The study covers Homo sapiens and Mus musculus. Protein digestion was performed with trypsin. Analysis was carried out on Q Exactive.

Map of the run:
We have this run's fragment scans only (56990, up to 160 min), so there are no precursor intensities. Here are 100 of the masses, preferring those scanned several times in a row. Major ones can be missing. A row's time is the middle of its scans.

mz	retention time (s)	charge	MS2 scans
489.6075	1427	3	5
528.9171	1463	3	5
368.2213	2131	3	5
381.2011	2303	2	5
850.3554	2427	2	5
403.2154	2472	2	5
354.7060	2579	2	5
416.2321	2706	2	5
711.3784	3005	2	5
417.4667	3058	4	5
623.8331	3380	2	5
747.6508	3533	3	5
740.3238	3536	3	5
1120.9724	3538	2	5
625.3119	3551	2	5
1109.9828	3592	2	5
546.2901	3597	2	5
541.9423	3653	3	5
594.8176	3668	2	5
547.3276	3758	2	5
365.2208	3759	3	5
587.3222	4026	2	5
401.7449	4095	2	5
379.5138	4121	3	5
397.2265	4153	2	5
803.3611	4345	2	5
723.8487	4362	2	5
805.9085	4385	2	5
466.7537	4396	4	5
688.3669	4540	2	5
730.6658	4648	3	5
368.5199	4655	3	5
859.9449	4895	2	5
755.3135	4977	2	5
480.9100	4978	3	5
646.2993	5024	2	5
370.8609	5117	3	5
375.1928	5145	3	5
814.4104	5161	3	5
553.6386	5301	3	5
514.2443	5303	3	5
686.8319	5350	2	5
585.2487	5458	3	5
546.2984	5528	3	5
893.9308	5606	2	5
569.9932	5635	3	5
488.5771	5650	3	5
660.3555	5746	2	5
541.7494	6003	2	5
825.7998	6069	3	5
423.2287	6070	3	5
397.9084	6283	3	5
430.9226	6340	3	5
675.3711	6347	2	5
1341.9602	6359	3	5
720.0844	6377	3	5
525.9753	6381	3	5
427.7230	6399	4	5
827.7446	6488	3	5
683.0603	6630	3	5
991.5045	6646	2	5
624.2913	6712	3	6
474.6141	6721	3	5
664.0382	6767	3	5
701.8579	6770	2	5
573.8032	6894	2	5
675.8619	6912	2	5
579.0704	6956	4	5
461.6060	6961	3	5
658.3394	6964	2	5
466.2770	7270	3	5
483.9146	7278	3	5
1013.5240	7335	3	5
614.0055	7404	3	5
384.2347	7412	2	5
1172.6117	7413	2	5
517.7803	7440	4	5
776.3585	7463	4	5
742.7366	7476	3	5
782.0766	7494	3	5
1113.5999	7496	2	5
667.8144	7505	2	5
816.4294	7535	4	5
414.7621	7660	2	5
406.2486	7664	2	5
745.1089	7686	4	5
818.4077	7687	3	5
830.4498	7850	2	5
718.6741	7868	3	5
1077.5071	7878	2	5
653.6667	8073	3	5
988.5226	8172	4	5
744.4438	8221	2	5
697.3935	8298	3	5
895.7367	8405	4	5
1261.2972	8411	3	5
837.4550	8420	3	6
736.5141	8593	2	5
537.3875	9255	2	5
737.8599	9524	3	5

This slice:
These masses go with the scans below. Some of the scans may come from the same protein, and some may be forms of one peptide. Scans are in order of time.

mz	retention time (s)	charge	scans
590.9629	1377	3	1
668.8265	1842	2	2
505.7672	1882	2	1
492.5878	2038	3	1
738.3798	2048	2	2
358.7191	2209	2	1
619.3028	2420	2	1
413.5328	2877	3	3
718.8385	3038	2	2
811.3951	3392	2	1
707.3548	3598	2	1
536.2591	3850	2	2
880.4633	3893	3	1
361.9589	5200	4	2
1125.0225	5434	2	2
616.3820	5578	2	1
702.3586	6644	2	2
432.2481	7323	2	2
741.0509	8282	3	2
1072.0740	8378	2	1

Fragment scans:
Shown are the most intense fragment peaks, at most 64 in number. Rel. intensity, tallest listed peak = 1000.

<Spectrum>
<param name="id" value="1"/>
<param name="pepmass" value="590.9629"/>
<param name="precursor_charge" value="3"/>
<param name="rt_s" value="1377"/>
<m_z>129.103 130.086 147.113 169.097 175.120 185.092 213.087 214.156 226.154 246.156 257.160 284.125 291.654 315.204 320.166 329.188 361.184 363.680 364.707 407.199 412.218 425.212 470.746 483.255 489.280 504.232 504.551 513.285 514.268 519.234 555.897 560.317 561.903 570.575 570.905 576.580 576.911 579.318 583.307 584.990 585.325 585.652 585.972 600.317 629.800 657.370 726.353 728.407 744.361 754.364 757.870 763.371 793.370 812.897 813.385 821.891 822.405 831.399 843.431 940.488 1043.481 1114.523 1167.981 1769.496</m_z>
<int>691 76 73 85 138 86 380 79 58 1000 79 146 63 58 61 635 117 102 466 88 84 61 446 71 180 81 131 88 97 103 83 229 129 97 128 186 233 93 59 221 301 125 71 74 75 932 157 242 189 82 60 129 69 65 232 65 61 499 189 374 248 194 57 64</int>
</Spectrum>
Ion assignments:
ion	m/z
y1 +R	175.120
y2 +A	246.156
y3 +D	361.184
y4 +K	489.280
y5 +A	560.317
y6 +P	657.370
y6^2	329.188
y7 +A	728.407
y7^2	364.707
y8 +D	843.431
y9 +P	940.488
y9^2	470.746
y10^2 +S	514.268
y13^2 +SGS	629.800
y16^2 +ANA	757.870
y18^2 +GA	821.891
b3 +KGA	257.160
b6 +ANA	513.285
b7 +S	600.317
b9 +GS	744.361
b10 +S	831.399
b12 +PD	1043.481
b13 +A	1114.523
b17^2	763.371
y18-H2O^2	812.897
b2-NH3	169.097
b5-NH3	425.212
b7-H2O^2	291.654
b8-H2O^2	320.166
b9-H2O	726.353
b9-H2O^2	363.680
b10-H2O	813.385
b10-H2O^2	407.199
b17-H2O^2	754.364
internal SP	185.092
internal PD	213.087
internal PDA	284.125
internal PAKD	412.218
internal PAKDA	483.255
Peptide candidates:
#1 KGAANASGSSPDAPAKDAR - 99%
Protein: Triple functional domain protein (TRIO, O75962)

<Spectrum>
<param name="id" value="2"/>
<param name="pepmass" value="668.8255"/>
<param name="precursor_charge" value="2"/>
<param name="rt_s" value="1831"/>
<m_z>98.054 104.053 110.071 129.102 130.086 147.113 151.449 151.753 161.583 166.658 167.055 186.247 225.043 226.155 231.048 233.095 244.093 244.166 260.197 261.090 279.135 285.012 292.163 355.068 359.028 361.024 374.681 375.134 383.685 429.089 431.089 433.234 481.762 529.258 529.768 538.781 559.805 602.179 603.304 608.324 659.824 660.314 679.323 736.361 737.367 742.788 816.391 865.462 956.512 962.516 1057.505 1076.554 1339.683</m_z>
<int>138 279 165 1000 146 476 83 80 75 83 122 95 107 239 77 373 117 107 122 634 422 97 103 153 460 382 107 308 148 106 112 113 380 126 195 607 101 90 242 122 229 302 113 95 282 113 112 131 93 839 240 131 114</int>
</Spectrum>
Ion assignments:
ion	m/z
y1 +K	147.113
y2 +L	260.197
y6	608.324
y7 +E	737.367
y8 +K	865.462
y8^2	433.234
y9 +P	962.516
y9^2	481.762
y10 +N	1076.554
y10^2	538.781
y11^2 +E	603.304
b2 +ME	261.090
b3 +N	375.134
y1-H2O	129.102
y1-NH3	130.086
a2	233.095
p-H2O^2	659.824
p-NH3^2	660.314
internal PK	226.155
internal EN	244.093
internal PKESS	529.258
Imm-M	104.053
Peptide candidates:
#1 MENPKESSSSLK - 99%
Protein: General transcription factor 3C polypeptide 1 (GTF3C1, Q12789)

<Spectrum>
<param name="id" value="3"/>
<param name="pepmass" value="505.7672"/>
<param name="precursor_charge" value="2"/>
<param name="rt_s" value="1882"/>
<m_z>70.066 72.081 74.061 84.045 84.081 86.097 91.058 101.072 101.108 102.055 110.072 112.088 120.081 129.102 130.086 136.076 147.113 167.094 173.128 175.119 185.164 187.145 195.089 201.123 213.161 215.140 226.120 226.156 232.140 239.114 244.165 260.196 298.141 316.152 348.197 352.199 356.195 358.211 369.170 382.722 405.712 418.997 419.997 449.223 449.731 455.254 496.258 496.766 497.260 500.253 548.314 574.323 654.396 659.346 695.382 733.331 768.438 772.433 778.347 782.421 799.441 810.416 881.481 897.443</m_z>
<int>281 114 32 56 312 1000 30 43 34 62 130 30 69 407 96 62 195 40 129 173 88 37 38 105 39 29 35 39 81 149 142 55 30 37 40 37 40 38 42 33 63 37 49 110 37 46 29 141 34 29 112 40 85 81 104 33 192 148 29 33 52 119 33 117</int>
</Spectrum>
Ion assignments:
ion	m/z
y1 +R	175.119
y5	548.314
y6 +F	695.382
y6^2	348.197
y7 +D	810.416
y7^2	405.712
y8 +S	897.443
y8^2	449.223
b2 +IS	201.123
b3 +D	316.152
b3-H2O	298.141
a2	173.128
p-H2O^2	496.766
p-NH3^2	497.260
Imm-T	74.061
Imm-K-NH3	84.081
Imm-L/I	86.097
Imm-K	101.108
Imm-R-NH3	112.088
Imm-F	120.081
Peptide candidates:
#1 ISDFGTSKR - 99%
Protein: Mitogen-activated protein kinase kinase kinase 15 (MAP3K15, Q6ZN16) (or a close relative)

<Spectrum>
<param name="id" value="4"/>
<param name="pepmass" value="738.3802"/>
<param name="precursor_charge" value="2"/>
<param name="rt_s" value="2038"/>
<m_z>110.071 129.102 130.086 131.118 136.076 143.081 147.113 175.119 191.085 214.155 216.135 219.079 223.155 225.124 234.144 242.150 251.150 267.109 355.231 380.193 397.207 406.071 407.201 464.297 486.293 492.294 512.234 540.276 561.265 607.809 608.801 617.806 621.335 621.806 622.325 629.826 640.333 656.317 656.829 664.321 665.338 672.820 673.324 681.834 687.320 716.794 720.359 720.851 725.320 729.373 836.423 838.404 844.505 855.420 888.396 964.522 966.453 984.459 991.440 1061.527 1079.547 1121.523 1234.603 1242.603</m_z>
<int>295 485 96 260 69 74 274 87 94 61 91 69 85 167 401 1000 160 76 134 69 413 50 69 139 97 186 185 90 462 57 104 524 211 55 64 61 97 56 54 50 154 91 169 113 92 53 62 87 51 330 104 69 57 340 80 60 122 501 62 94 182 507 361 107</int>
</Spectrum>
Ion assignments:
ion	m/z
y1 +K	147.113
y2 +S	234.144
y3 +Y	397.207
y4 +D	512.234
y5 +K	640.333
y7 +SQ	855.420
y8 +E	984.459
y9 +H	1121.523
y9^2	561.265
y10 +L	1234.603
y10^2	617.806
y11^2 +Q	681.834
b2 +LQ	242.150
b3 +L	355.231
b4 +H	492.294
b5 +E	621.335
b7 +SQ	836.423
b8 +K	964.522
b9 +D	1079.547
b9^2	540.276
b10 +Y	1242.603
b10^2	621.806
y1-H2O	129.102
y1-NH3	130.086
y2-H2O	216.135
y5-H2O	622.325
y7-NH3	838.404
y8-H2O	966.453
y10-H2O^2	608.801
y11-NH3^2	673.324
b2-NH3	225.124
b9-H2O	1061.527
b11-H2O^2	656.317
a2	214.155
a4	464.297
p-H2O^2	729.373
internal LH-CO	223.155
internal LH	251.150
internal HE	267.109
internal LHE	380.193
Imm-H	110.071
Imm-Y	136.076
Peptide candidates:
#1 LQLHESQKDYSK - 99%
Protein: a variant or close relative of Src substrate cortactin (CTTN, Q14247)

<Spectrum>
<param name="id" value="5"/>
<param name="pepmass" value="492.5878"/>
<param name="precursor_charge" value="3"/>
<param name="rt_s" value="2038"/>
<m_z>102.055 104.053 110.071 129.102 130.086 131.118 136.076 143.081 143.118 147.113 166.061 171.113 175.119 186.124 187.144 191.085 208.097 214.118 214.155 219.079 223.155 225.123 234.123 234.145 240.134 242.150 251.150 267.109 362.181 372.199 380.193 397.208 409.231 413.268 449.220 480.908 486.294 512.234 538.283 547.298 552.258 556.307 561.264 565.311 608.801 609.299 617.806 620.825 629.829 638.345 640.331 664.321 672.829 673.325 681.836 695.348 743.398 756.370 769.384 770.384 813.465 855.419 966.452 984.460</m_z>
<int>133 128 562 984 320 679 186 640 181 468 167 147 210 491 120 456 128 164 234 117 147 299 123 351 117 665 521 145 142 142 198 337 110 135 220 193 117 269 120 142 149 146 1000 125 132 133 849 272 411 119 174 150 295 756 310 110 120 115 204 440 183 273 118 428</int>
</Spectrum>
Same neutral mass as scan 4, at another charge and at about the same time. The peaks in common include scan 4's y3, y4, y5, y7, y8, y9^2, y10^2 and y11^2.
Ion assignments:
ion	m/z
y1 +K	147.113
y2 +S	234.145
y3 +Y	397.208
y4 +D	512.234
y5 +K	640.331
y7 +SQ	855.419
y8 +E	984.460
y9^2 +H	561.264
y10^2 +L	617.806
y11^2 +Q	681.836
b2 +LQ	242.150
y1-H2O	129.102
y1-NH3	130.086
y8-H2O	966.452
y9-H2O^2	552.258
y10-H2O^2	608.801
y10-NH3^2	609.299
y11-H2O^2	672.829
y11-NH3^2	673.325
b2-NH3	225.123
a2	214.155
internal LH-CO	223.155
internal LH	251.150
internal HE	267.109
internal LHE-H2O	362.181
internal LHE	380.193
Imm-E	102.055
Imm-H	110.071
Imm-Y	136.076
Peptide candidates:
#1 LQLHESQKDYSK - 99%
Protein: a variant or close relative of Src substrate cortactin (CTTN, Q14247)

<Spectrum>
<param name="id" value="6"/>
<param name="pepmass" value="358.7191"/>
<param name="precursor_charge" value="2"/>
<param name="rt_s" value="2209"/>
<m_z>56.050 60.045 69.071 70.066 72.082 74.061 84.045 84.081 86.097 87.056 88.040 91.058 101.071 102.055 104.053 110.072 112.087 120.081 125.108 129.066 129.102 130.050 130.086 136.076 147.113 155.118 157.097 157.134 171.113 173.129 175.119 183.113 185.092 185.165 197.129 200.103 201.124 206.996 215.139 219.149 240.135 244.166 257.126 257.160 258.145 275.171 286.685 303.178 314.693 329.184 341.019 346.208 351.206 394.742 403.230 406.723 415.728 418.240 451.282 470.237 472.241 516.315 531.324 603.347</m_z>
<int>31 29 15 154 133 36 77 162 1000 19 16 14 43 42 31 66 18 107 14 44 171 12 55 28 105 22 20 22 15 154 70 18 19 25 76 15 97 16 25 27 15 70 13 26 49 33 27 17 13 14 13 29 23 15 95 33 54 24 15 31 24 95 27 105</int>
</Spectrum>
Ion assignments:
ion	m/z
y1 +K	147.113
y2 +Q	275.171
y3 +A	346.208
y4 +G	403.230
y5 +L	516.315
y6 +S	603.347
b2 +LS	201.124
y1-H2O	129.102
y1-NH3	130.086
y2-H2O	257.160
y2-NH3	258.145
y3-NH3	329.184
b2-H2O	183.113
a2	173.129
internal GA	129.066
internal LG	171.113
internal AQ	200.103
internal GAQ	257.126
Imm-S	60.045
Imm-Q-NH3	84.045
Imm-K-NH3	84.081
Imm-L/I	86.097
Imm-Q	101.071
Peptide candidates:
#1 LSLGAQK - 99%
Protein: SH2 domain-containing protein 4A (SH2D4A, Q9H788)

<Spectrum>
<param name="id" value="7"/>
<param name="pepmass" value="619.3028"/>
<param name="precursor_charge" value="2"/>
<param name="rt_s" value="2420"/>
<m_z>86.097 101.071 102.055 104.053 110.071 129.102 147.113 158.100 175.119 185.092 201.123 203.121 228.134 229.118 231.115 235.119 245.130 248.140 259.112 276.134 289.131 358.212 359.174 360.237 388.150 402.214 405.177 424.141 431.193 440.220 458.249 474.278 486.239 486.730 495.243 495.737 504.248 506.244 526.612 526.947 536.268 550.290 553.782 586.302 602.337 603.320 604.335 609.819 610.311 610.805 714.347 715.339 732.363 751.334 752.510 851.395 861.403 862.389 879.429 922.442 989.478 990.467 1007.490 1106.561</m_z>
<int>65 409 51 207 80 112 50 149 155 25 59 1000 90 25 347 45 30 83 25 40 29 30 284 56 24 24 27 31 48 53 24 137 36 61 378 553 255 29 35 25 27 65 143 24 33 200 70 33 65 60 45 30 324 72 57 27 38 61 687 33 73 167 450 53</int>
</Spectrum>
Ion assignments:
ion	m/z
y1 +K	147.113
y3 +GR	360.237
y4 +N	474.278
y5 +E	603.320
y6 +E	732.363
y7 +F	879.429
y7^2	440.220
y8 +Q	1007.490
y8^2	504.248
y9 +V	1106.561
y9^2	553.782
b2 +MV	231.115
b3 +Q	359.174
b4 +F	506.244
y1-H2O	129.102
y6-H2O	714.347
y6-NH3	715.339
y8-H2O	989.478
y8-NH3	990.467
y8-H2O^2	495.243
y8-NH3^2	495.737
a2	203.121
internal VQ	228.134
internal QF-CO	248.140
internal QF	276.134
internal QFE	405.177
Imm-Q	101.071
Imm-E	102.055
Imm-M	104.053
Peptide candidates:
#1 MVQFEENGRK - 99%
Protein: T-complex protein 1 subunit gamma (CCT3, P49368)

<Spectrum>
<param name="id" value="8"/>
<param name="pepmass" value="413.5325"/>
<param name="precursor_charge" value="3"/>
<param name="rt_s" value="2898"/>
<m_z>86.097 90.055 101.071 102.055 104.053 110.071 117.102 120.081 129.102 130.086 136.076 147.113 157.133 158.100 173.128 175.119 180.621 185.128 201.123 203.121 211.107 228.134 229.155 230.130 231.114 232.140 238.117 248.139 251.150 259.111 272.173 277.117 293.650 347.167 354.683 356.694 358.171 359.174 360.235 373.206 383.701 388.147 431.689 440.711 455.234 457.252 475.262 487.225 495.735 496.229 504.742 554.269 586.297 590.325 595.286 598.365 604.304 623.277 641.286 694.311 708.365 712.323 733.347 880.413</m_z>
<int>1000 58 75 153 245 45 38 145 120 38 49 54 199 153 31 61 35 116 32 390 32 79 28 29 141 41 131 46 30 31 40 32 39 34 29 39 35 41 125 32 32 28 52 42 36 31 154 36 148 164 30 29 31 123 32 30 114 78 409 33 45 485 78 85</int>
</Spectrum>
Relative to scan 7, this peptide measures about 0.98 Da heavier. The peaks in common include that scan's b2, b3, y1 and y3. Shifted by that mass, divided by the ion's charge: that scan's y4 to 475.262, y5 to 604.304, y6 to 733.347, y7 to 880.413, y7^2 to 440.711.
Ion assignments:
ion	m/z
y1 +K	147.113
y3 +GR	360.235
y3^2	180.621
y4 +N(deam)	475.262
y5 +E	604.304
y6 +E	733.347
y7 +F	880.413
y7^2	440.711
y8^2 +Q	504.742
y9^2 +V	554.269
b2 +MV	231.114
b3 +Q	359.174
y1-H2O	129.102
y1-NH3	130.086
y4-H2O	457.252
y5-H2O	586.297
y5-H2O^2	293.650
y6-H2O^2	358.171
y8-H2O^2	495.735
y8-NH3^2	496.229
a2	203.121
Imm-Q	101.071
Imm-E	102.055
Imm-M	104.053
Imm-F	120.081
Peptide candidates:
#1 MVQFEEN(deam)GRK - 99%
Protein: T-complex protein 1 subunit gamma (CCT3, P49368)

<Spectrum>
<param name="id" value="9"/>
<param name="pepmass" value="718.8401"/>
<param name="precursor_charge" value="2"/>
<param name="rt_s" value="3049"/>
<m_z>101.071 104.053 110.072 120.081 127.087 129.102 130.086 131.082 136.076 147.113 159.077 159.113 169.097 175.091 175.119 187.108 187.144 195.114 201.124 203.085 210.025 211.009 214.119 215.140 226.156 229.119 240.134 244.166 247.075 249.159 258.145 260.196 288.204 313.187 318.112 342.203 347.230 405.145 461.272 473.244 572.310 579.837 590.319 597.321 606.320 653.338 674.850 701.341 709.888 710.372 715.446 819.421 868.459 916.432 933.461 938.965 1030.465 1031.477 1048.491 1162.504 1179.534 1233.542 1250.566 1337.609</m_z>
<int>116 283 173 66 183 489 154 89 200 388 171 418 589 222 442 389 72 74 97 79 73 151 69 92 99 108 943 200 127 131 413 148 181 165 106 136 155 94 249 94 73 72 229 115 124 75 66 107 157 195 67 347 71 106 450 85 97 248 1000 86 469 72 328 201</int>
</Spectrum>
Ion assignments:
ion	m/z
y1 +K	147.113
y2 +L	260.196
y3 +S	347.230
y4 +N	461.272
y5 +E	590.319
y7 +TQ	819.421
y8 +N	933.461
y9 +D	1048.491
y10 +M	1179.534
y11 +A	1250.566
y12 +S	1337.609
b2 +VS	187.108
b3 +A	258.145
y1-H2O	129.102
y1-NH3	130.086
y5-H2O	572.310
y6-NH3	701.341
y8-NH3	916.432
y10-NH3	1162.504
y11-NH3	1233.542
b2-H2O	169.097
b3-H2O	240.134
a2	159.113
internal SA-CO	131.082
internal SA	159.077
internal AM-CO	175.091
internal SL	201.124
internal AM	203.085
internal MD	247.075
internal AMD	318.112
internal SAMD	405.145
Imm-Q	101.071
Imm-M	104.053
Peptide candidates:
#1 VSAMDNTQENSLK - 99%
Protein: a variant or close relative of Band 4.1-like protein 1 (EPB41L1, Q9H4G0)

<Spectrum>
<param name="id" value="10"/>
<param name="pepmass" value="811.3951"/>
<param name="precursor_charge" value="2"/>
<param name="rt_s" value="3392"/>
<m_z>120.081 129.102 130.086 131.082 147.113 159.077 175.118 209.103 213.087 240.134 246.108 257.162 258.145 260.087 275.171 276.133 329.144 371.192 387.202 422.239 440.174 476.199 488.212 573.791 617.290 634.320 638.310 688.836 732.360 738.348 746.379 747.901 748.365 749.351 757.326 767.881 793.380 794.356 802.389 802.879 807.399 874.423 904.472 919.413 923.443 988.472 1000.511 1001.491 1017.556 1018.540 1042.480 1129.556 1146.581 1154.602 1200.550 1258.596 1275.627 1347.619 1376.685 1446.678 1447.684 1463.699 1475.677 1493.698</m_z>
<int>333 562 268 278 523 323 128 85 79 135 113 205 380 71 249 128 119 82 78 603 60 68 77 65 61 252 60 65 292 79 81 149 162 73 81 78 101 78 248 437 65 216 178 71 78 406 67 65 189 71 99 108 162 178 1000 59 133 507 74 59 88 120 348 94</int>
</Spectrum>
Ion assignments:
ion	m/z
y1 +K	147.113
y2 +Q	275.171
y3 +F	422.239
y5 +PD	634.320
y6 +N	748.365
y7 +R	904.472
y8 +L	1017.556
y9 +E	1146.581
y9^2	573.791
y10 +E	1275.627
y10^2	638.310
y11 +T	1376.685
y11^2	688.836
y12 +S	1463.699
y12^2	732.360
y13^2 +A	767.881
b2 +SA	159.077
b3 +S	246.108
b5 +TE	476.199
b8 +ELR	874.423
b9 +N	988.472
b11 +PD	1200.550
b12 +F	1347.619
b13 +Q	1475.677
b13^2	738.348
y1-H2O	129.102
y1-NH3	130.086
y2-H2O	257.162
y2-NH3	258.145
y5-NH3	617.290
y8-NH3	1000.511
y9-NH3	1129.556
y10-NH3	1258.596
y12-NH3	1446.678
b4-H2O	329.144
a2	131.082
a13	1447.684
p-H2O^2	802.389
p-NH3^2	802.879
internal PD	213.087
internal FQ	276.133
internal PDFQ	488.212
Imm-F	120.081
Peptide candidates:
#1 SASTEELRNPDFQK - 99%
Protein: KN motif and ankyrin repeat domain-containing protein 1 (KANK1, Q14678)

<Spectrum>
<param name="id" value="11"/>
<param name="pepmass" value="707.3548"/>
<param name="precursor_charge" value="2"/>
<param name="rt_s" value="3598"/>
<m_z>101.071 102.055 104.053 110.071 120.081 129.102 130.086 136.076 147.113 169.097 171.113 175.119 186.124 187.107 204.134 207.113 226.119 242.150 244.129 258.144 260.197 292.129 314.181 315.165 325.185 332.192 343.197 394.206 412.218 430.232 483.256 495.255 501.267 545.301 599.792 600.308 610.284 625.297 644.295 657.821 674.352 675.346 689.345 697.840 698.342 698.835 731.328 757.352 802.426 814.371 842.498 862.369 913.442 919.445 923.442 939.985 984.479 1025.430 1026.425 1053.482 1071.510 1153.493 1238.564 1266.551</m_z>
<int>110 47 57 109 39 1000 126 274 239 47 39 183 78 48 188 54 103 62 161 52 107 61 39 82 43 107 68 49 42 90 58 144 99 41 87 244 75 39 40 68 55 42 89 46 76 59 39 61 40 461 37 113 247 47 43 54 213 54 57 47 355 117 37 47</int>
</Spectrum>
Ion assignments:
ion	m/z
y1 +K	147.113
y2 +G	204.134
y3 +Q	332.192
y4 +Y	495.255
y5 +D	610.284
y6 +F	757.352
y7 +G	814.371
y8 +V	913.442
y9 +A	984.479
y10 +S	1071.510
y11^2 +K	600.308
y12^2 +D	657.821
b3 +VDK	343.197
b4 +S	430.232
b5 +A	501.267
b9	919.445
y1-H2O	129.102
y1-NH3	130.086
y2-H2O	186.124
y3-H2O	314.181
y3-NH3	315.165
b3-H2O	325.185
b4-H2O	412.218
b5-H2O	483.256
b8-NH3^2	394.206
b12-H2O^2	625.297
a2	187.107
p-NH3^2	698.835
internal AV	171.113
internal DK	244.129
internal SAV	258.144
internal YQ	292.129
Imm-Q	101.071
Imm-F	120.081
Imm-Y	136.076
Peptide candidates:
#1 VDKSAVGFDYQGK - 99%
Protein: Src substrate cortactin (CTTN, Q14247)

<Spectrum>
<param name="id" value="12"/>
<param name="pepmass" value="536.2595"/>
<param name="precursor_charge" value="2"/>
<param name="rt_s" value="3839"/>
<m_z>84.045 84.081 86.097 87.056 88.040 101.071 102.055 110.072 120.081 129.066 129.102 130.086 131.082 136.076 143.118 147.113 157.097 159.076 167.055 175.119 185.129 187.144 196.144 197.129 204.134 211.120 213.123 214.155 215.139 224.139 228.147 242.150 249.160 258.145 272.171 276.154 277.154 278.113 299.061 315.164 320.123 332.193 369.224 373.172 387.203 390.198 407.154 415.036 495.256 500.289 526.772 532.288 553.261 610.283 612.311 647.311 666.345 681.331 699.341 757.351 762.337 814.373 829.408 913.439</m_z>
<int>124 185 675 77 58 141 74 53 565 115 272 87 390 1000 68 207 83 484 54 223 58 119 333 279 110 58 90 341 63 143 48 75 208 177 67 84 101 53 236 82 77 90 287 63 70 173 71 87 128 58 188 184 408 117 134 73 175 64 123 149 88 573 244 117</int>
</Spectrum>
Compared with scan 11, this peptide measures about 342.19 Da lighter. Recurring here: scan 11's y1, y2, y3, y4, y5, y6, y7 and y8. Moved by the same mass: that scan's b5 to 159.076 (b2 here).
Ion assignments:
ion	m/z
y1 +K	147.113
y2 +G	204.134
y3 +Q	332.193
y4 +Y	495.256
y5 +D	610.283
y6 +F	757.351
y7 +G	814.373
y8 +V	913.439
b2 +SA	159.076
b3 +V	258.145
b4 +G	315.164
y1-H2O	129.102
y1-NH3	130.086
a2	131.082
internal GFD	320.123
internal DYQ	407.154
Imm-Q-NH3	84.045
Imm-K-NH3	84.081
Imm-D	88.040
Imm-Q	101.071
Imm-F	120.081
Imm-Y	136.076
Peptide candidates:
#1 SAVGFDYQGK - 99%
Protein: Src substrate cortactin (CTTN, Q14247)
Probable co-eluting peptide: ARPATDSFDDYPPR [z=3] - y1 175.119, b2 228.147, y2 272.171, y3 369.224, y4 532.288, b6 612.311, y5 647.311, b7 699.341, y6 762.337

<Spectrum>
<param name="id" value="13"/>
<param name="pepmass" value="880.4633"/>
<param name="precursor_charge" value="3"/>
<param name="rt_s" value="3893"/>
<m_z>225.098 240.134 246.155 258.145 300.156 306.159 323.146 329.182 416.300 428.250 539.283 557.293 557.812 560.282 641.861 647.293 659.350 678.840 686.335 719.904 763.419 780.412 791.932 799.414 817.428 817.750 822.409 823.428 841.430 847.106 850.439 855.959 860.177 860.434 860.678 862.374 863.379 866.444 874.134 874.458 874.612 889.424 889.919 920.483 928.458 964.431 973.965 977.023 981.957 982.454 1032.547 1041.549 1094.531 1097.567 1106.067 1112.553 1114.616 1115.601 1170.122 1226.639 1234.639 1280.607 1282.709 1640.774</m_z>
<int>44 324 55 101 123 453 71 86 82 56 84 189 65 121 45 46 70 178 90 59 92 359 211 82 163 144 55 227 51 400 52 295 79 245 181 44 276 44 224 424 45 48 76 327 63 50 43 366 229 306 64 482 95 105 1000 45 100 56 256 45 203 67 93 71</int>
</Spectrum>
Ion assignments:
ion	m/z
y3 +KIR	416.300
y9	1114.616
y9^2	557.812
y11 +PA	1282.709
y11^2	641.861
y12^2 +R	719.904
y13^2 +S	763.419
y14^2 +G	791.932
y15^2 +Q	855.959
y16^2 +E	920.483
y17^2 +L	977.023
y18^2 +E	1041.549
y19^2 +E	1106.067
y20^2 +K	1170.122
y20^3	780.412
y21^2 +E	1234.639
y21^3	823.428
y22^3 +A	847.106
b3 +VAE	300.156
b4 +K	428.250
b5 +E	557.293
b6 +E	686.335
b7 +L	799.414
b8 +E	928.458
b12^2	678.840
y5-NH3^2	329.182
y9-NH3	1097.567
y18-H2O^2	1032.547
b5-H2O	539.283
p-H2O^3	874.134
p-NH3^3	874.458
internal EK-H2O	240.134
internal EK	258.145
Peptide candidates:
#1 VAEKEELEQGSRPAPTLEEEKIR via the M+1 peak - 99%
Protein: SH2 domain-containing protein 4A (SH2D4A, Q9H788)

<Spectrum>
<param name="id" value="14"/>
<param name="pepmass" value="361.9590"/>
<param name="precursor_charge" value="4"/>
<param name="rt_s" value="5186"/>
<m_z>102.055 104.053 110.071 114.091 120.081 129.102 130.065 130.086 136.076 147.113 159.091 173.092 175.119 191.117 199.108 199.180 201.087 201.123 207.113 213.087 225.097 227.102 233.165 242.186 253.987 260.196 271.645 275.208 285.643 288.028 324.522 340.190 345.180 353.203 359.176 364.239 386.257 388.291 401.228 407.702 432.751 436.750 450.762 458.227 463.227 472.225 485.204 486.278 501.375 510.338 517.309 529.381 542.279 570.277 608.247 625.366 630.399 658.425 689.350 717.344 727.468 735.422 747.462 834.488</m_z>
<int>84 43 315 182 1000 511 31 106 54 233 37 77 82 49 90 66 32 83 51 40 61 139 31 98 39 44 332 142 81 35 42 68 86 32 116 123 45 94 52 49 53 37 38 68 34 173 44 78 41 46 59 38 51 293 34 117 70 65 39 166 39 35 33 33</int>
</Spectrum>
Ion assignments:
ion	m/z
y1 +K	147.113
y2 +K	275.208
y3 +L	388.291
y4 +I	501.375
y6 +PE	727.468
y6^2	364.239
b4	570.277
b4^2	285.643
b5 +F	717.344
b5^2	359.176
b6^2 +P	407.702
b7^2 +E	472.225
y1-H2O	129.102
y1-NH3	130.086
a4	542.279
a5	689.350
internal PE-CO	199.108
internal PE	227.102
internal LK	242.186
Imm-E	102.055
Imm-H	110.071
Imm-F	120.081
Peptide candidates:
#1 FREHFPEILKK via the M+1 peak - 90%
Protein: Melanoma-associated antigen B2 (MAGEB2, O15479)

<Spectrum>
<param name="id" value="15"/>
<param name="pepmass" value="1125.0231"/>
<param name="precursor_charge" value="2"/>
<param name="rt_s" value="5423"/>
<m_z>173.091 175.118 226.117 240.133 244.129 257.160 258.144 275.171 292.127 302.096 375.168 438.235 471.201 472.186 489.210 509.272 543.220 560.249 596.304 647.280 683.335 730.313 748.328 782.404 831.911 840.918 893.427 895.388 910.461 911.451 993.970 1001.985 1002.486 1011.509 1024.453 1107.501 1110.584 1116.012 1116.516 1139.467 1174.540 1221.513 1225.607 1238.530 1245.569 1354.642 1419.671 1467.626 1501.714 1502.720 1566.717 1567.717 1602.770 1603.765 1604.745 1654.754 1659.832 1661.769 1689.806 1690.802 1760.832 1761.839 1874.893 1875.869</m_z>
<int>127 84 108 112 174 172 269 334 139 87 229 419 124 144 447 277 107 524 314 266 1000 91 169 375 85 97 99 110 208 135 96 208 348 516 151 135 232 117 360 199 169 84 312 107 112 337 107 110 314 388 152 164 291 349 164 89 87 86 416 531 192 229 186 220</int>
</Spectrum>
Ion assignments:
ion	m/z
y2 +QK	275.171
y3 +Y	438.235
y4 +A	509.272
y5 +S	596.304
y6 +S	683.335
y7 +V	782.404
y8 +Q	910.461
y9 +T	1011.509
y10 +V	1110.584
y11 +D	1225.607
y12 +E	1354.642
y13 +F	1501.714
y14 +T	1602.770
y15 +S	1689.806
y16 +A	1760.832
y17 +N	1874.893
y18^2 +K	1001.985
b3 +MDK	375.168
b4 +N	489.210
b5 +A	560.249
b6 +S	647.280
b7 +T	748.328
b8 +F	895.388
b10 +ED	1139.467
b11 +V	1238.530
b13 +TQ	1467.626
b14 +V	1566.717
y2-H2O	257.160
y2-NH3	258.144
y8-NH3	893.427
b4-H2O	471.201
b4-NH3	472.186
b5-NH3	543.220
b7-H2O	730.313
b11-NH3	1221.513
p-H2O^2	1116.012
p-NH3^2	1116.516
internal DK	244.129
internal YQ	292.127
y18^2 M+1	1002.486
y13 M+1	1502.720
b14 M+1	1567.717
y14 M+1	1603.765
y15 M+1	1690.802
y16 M+1	1761.839
Peptide candidates:
#1 MDKNASTFEDVTQVSSAYQK - 99%
Protein: Src substrate cortactin (CTTN, Q14247)

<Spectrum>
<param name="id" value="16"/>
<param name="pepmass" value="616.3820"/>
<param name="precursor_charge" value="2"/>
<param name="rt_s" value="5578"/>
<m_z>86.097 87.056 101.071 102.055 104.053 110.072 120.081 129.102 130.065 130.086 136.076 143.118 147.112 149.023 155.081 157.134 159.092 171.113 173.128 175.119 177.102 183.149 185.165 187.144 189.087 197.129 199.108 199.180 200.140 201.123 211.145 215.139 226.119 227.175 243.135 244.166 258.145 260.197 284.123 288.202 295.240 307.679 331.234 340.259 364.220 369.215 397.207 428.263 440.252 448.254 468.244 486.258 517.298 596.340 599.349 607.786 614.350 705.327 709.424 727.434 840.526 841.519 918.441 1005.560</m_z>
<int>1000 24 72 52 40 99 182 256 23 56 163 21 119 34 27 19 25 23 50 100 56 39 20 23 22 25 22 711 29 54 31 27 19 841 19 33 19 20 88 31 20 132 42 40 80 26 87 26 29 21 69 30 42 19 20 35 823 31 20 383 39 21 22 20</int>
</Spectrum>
Ion assignments: -
Peptide candidates: no peptide assigned

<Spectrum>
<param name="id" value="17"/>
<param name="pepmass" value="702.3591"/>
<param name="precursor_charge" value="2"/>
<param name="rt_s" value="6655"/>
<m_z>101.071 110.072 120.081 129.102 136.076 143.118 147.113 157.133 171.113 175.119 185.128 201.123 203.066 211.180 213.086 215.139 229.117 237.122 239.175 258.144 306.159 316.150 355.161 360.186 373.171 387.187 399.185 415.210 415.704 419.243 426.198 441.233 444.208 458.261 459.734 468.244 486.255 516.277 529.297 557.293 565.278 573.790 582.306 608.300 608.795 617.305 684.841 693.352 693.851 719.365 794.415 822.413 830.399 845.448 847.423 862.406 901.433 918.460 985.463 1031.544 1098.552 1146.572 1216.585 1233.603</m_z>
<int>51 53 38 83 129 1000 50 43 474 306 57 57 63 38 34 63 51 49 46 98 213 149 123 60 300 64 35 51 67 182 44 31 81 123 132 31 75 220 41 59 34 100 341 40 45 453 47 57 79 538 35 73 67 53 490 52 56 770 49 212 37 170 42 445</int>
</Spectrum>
Ion assignments:
ion	m/z
y1 +R	175.119
y2 +M	306.159
y3 +L	419.243
y4 +Y	582.306
y5 +H	719.365
y6 +Q	847.423
y7 +A	918.460
y7^2	459.734
y8 +L	1031.544
y8^2	516.277
y9 +D	1146.572
y9^2	573.790
y10 +S	1233.603
y10^2	617.305
b2 +GI	171.113
b3 +S	258.144
b4 +D	373.171
b5 +L	486.255
b6 +A	557.293
b8 +QH	822.413
b9 +Y	985.463
b10 +L	1098.552
y4-NH3	565.278
y6-NH3	830.399
y6-NH3^2	415.704
y7-NH3	901.433
y10-NH3	1216.585
y10-H2O^2	608.300
y10-NH3^2	608.795
b4-H2O	355.161
b5-H2O	468.244
a2	143.118
a5	458.261
a6	529.297
a8	794.415
p-H2O^2	693.352
p-NH3^2	693.851
internal LA-CO	157.133
internal LA	185.128
internal IS	201.123
internal SD	203.066
internal DL	229.117
internal ISD	316.150
internal SDLA	387.187
Imm-Q	101.071
Imm-H	110.072
Imm-Y	136.076
Peptide candidates:
#1 GISDLAQHYLMR - 99%
Protein: T-complex protein 1 subunit gamma (CCT3, P49368)

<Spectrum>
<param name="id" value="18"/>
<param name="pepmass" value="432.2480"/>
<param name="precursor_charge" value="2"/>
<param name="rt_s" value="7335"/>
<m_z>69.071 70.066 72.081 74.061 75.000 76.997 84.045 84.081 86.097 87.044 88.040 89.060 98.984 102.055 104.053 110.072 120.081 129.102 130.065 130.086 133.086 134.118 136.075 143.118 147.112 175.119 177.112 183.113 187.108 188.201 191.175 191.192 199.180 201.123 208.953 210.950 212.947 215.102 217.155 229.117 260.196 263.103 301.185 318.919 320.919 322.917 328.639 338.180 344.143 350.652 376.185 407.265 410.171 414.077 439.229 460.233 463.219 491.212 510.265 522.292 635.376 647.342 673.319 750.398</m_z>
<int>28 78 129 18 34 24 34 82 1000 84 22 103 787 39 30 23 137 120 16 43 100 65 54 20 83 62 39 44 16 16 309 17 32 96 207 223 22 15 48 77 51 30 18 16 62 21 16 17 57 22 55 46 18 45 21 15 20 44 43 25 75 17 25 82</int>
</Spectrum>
Ion assignments:
ion	m/z
y1 +K	147.112
y2 +L	260.196
y3 +F	407.265
y4 +D	522.292
y5 +L	635.376
y6 +D	750.398
b2 +LD	229.117
y1-H2O	129.102
y1-NH3	130.086
a2	201.123
internal DLD	344.143
internal LDF	376.185
internal DLDF	491.212
Imm-K-NH3	84.081
Imm-L/I	86.097
Imm-D	88.040
Imm-F	120.081
Peptide candidates:
#1 LDLDFLK - 75%
#2 LDDLFLK - 20%
Protein: KN motif and ankyrin repeat domain-containing protein 1 (KANK1, Q14678) (or a close relative), if the peptide is right

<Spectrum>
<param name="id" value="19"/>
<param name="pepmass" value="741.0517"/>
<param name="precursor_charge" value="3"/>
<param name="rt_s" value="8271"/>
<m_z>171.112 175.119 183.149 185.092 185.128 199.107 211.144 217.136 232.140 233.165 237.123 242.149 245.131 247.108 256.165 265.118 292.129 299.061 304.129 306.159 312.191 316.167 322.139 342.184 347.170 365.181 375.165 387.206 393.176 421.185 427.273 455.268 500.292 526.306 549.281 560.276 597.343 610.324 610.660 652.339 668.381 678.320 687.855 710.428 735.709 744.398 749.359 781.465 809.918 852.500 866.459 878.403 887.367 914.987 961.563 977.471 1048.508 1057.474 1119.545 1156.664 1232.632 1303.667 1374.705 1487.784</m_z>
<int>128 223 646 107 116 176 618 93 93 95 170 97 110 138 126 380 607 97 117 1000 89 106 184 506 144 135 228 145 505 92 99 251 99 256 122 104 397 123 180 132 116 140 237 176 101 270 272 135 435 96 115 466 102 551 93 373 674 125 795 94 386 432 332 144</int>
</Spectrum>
Ion assignments:
ion	m/z
y1 +R	175.119
y2 +M	306.159
y3 +D	421.185
y4 +K	549.281
y5 +E	678.320
y6 +A	749.359
y7 +E	878.403
y8 +V	977.471
y9 +A	1048.508
y10 +A	1119.545
y10^2	560.276
y11 +L	1232.632
y12 +A	1303.667
y12^2	652.339
y13 +A	1374.705
y13^2	687.855
y14 +L	1487.784
y14^2	744.398
y15^2 +M	809.918
y16^2 +I	866.459
y17^2 +P	914.987
b3 +AGY	292.129
b4 +T	393.176
b4-H2O	375.165
a4	365.181
internal AV	171.112
internal PI-CO	183.149
internal LA	185.128
internal TP	199.107
internal PI	211.144
internal IM-CO	217.136
internal YT-CO	237.123
internal AAV	242.149
internal IM	245.131
internal YT-H2O	247.108
internal LAA	256.165
internal YT	265.118
internal GYT-H2O	304.129
internal TPI	312.191
internal MLA	316.167
internal GYT	322.139
internal PIM	342.184
internal MLAA	387.206
internal PIML	455.268
internal PIMLA	526.306
internal PIMLAA	597.343
Peptide candidates:
#1 AGYTPIMLAALAAVEAEKDMR - 99%
Protein: KN motif and ankyrin repeat domain-containing protein 1 (KANK1, Q14678)

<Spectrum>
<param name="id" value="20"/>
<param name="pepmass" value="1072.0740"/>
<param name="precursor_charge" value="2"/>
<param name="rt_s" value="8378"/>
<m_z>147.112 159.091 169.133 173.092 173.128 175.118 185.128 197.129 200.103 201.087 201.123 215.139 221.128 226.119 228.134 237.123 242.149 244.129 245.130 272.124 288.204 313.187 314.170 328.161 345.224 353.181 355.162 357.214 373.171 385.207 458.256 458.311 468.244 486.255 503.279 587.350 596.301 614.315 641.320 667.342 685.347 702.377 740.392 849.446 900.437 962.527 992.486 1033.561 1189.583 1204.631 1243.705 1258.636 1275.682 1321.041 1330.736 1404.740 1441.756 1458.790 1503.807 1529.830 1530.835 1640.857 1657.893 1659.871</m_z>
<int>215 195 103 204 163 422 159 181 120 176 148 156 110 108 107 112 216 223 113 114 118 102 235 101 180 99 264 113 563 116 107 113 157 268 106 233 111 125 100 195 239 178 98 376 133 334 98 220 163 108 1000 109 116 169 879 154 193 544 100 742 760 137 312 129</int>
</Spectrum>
Compared with scan 17, this peptide measures about 739.43 Da heavier. The peaks in common include scan 17's b4, b5 and y1. Shifted by that mass: scan 17's y5 to 1458.790 (y12 here), y7 to 1657.893 (y14 here).
Ion assignments:
ion	m/z
y1 +R	175.118
y2 +I	288.204
y12	1458.790
y14 +AQ	1657.893
b4	373.171
b5 +L	486.255
b7 +AQ	685.347
y12-NH3	1441.756
y14-NH3	1640.857
b4-H2O	355.162
b5-H2O	468.244
b7-H2O	667.342
a5	458.256
internal LAQ	313.187
Peptide candidates:
#1 GISDLAQHYLMRANITAIR - 75%
#2 GISDLQAHYLMRANITAIR - 10%
Protein: T-complex protein 1 subunit gamma (CCT3, P49368), if the peptide is right

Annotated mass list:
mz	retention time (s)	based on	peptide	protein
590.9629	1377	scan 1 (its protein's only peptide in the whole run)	KGAANASGSSPDAPAKDAR	TRIO (rests on one peptide)
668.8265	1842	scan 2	MENPKESSSSLK	GTF3C1
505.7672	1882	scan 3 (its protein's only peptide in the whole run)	ISDFGTSKR	MAP3K15 (or a close relative) (rests on one peptide)
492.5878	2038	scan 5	LQLHESQKDYSK	a variant or close relative of CTTN
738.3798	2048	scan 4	LQLHESQKDYSK	a variant or close relative of CTTN
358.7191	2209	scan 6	LSLGAQK	SH2D4A
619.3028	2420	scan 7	MVQFEENGRK	CCT3
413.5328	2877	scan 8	MVQFEEN(deam)GRK	CCT3
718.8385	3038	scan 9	VSAMDNTQENSLK	a variant or close relative of EPB41L1
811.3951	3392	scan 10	SASTEELRNPDFQK	KANK1
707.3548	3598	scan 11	VDKSAVGFDYQGK	CTTN
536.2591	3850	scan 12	SAVGFDYQGK	CTTN
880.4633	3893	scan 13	VAEKEELEQGSRPAPTLEEEKIR via the M+1 peak	SH2D4A
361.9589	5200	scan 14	FREHFPEILKK via the M+1 peak	MAGEB2
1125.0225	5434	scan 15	MDKNASTFEDVTQVSSAYQK	CTTN
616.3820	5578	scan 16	unknown	-
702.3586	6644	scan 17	GISDLAQHYLMR	CCT3
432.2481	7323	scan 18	LDLDFLK (uncertain)	KANK1 (or a close relative), if the peptide is right
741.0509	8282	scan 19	AGYTPIMLAALAAVEAEKDMR	KANK1
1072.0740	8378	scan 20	GISDLAQHYLMRANITAIR (uncertain)	CCT3, if the peptide is right

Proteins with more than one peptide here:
- Scans 4, 5, 11, 12 and 15: 4 peptides of Src substrate cortactin (CTTN, Q14247) or of its close relatives.
- Scans 6 and 13: 2 peptides of SH2 domain-containing protein 4A (SH2D4A, Q9H788). These scans cover residues 149-171 and 260-266 of its 454 residues.
- Scans 7, 8 and 17: 2 peptides of T-complex protein 1 subunit gamma (CCT3, P49368). These scans cover residues 182-191 and 295-306 of its 545 residues. Scan 20 may belong here too.
- Scans 10 and 19: 2 peptides of KN motif and ankyrin repeat domain-containing protein 1 (KANK1, Q14678). These scans cover residues 879-892 and 1195-1215 of its 1352 residues. Scan 18 may belong here too.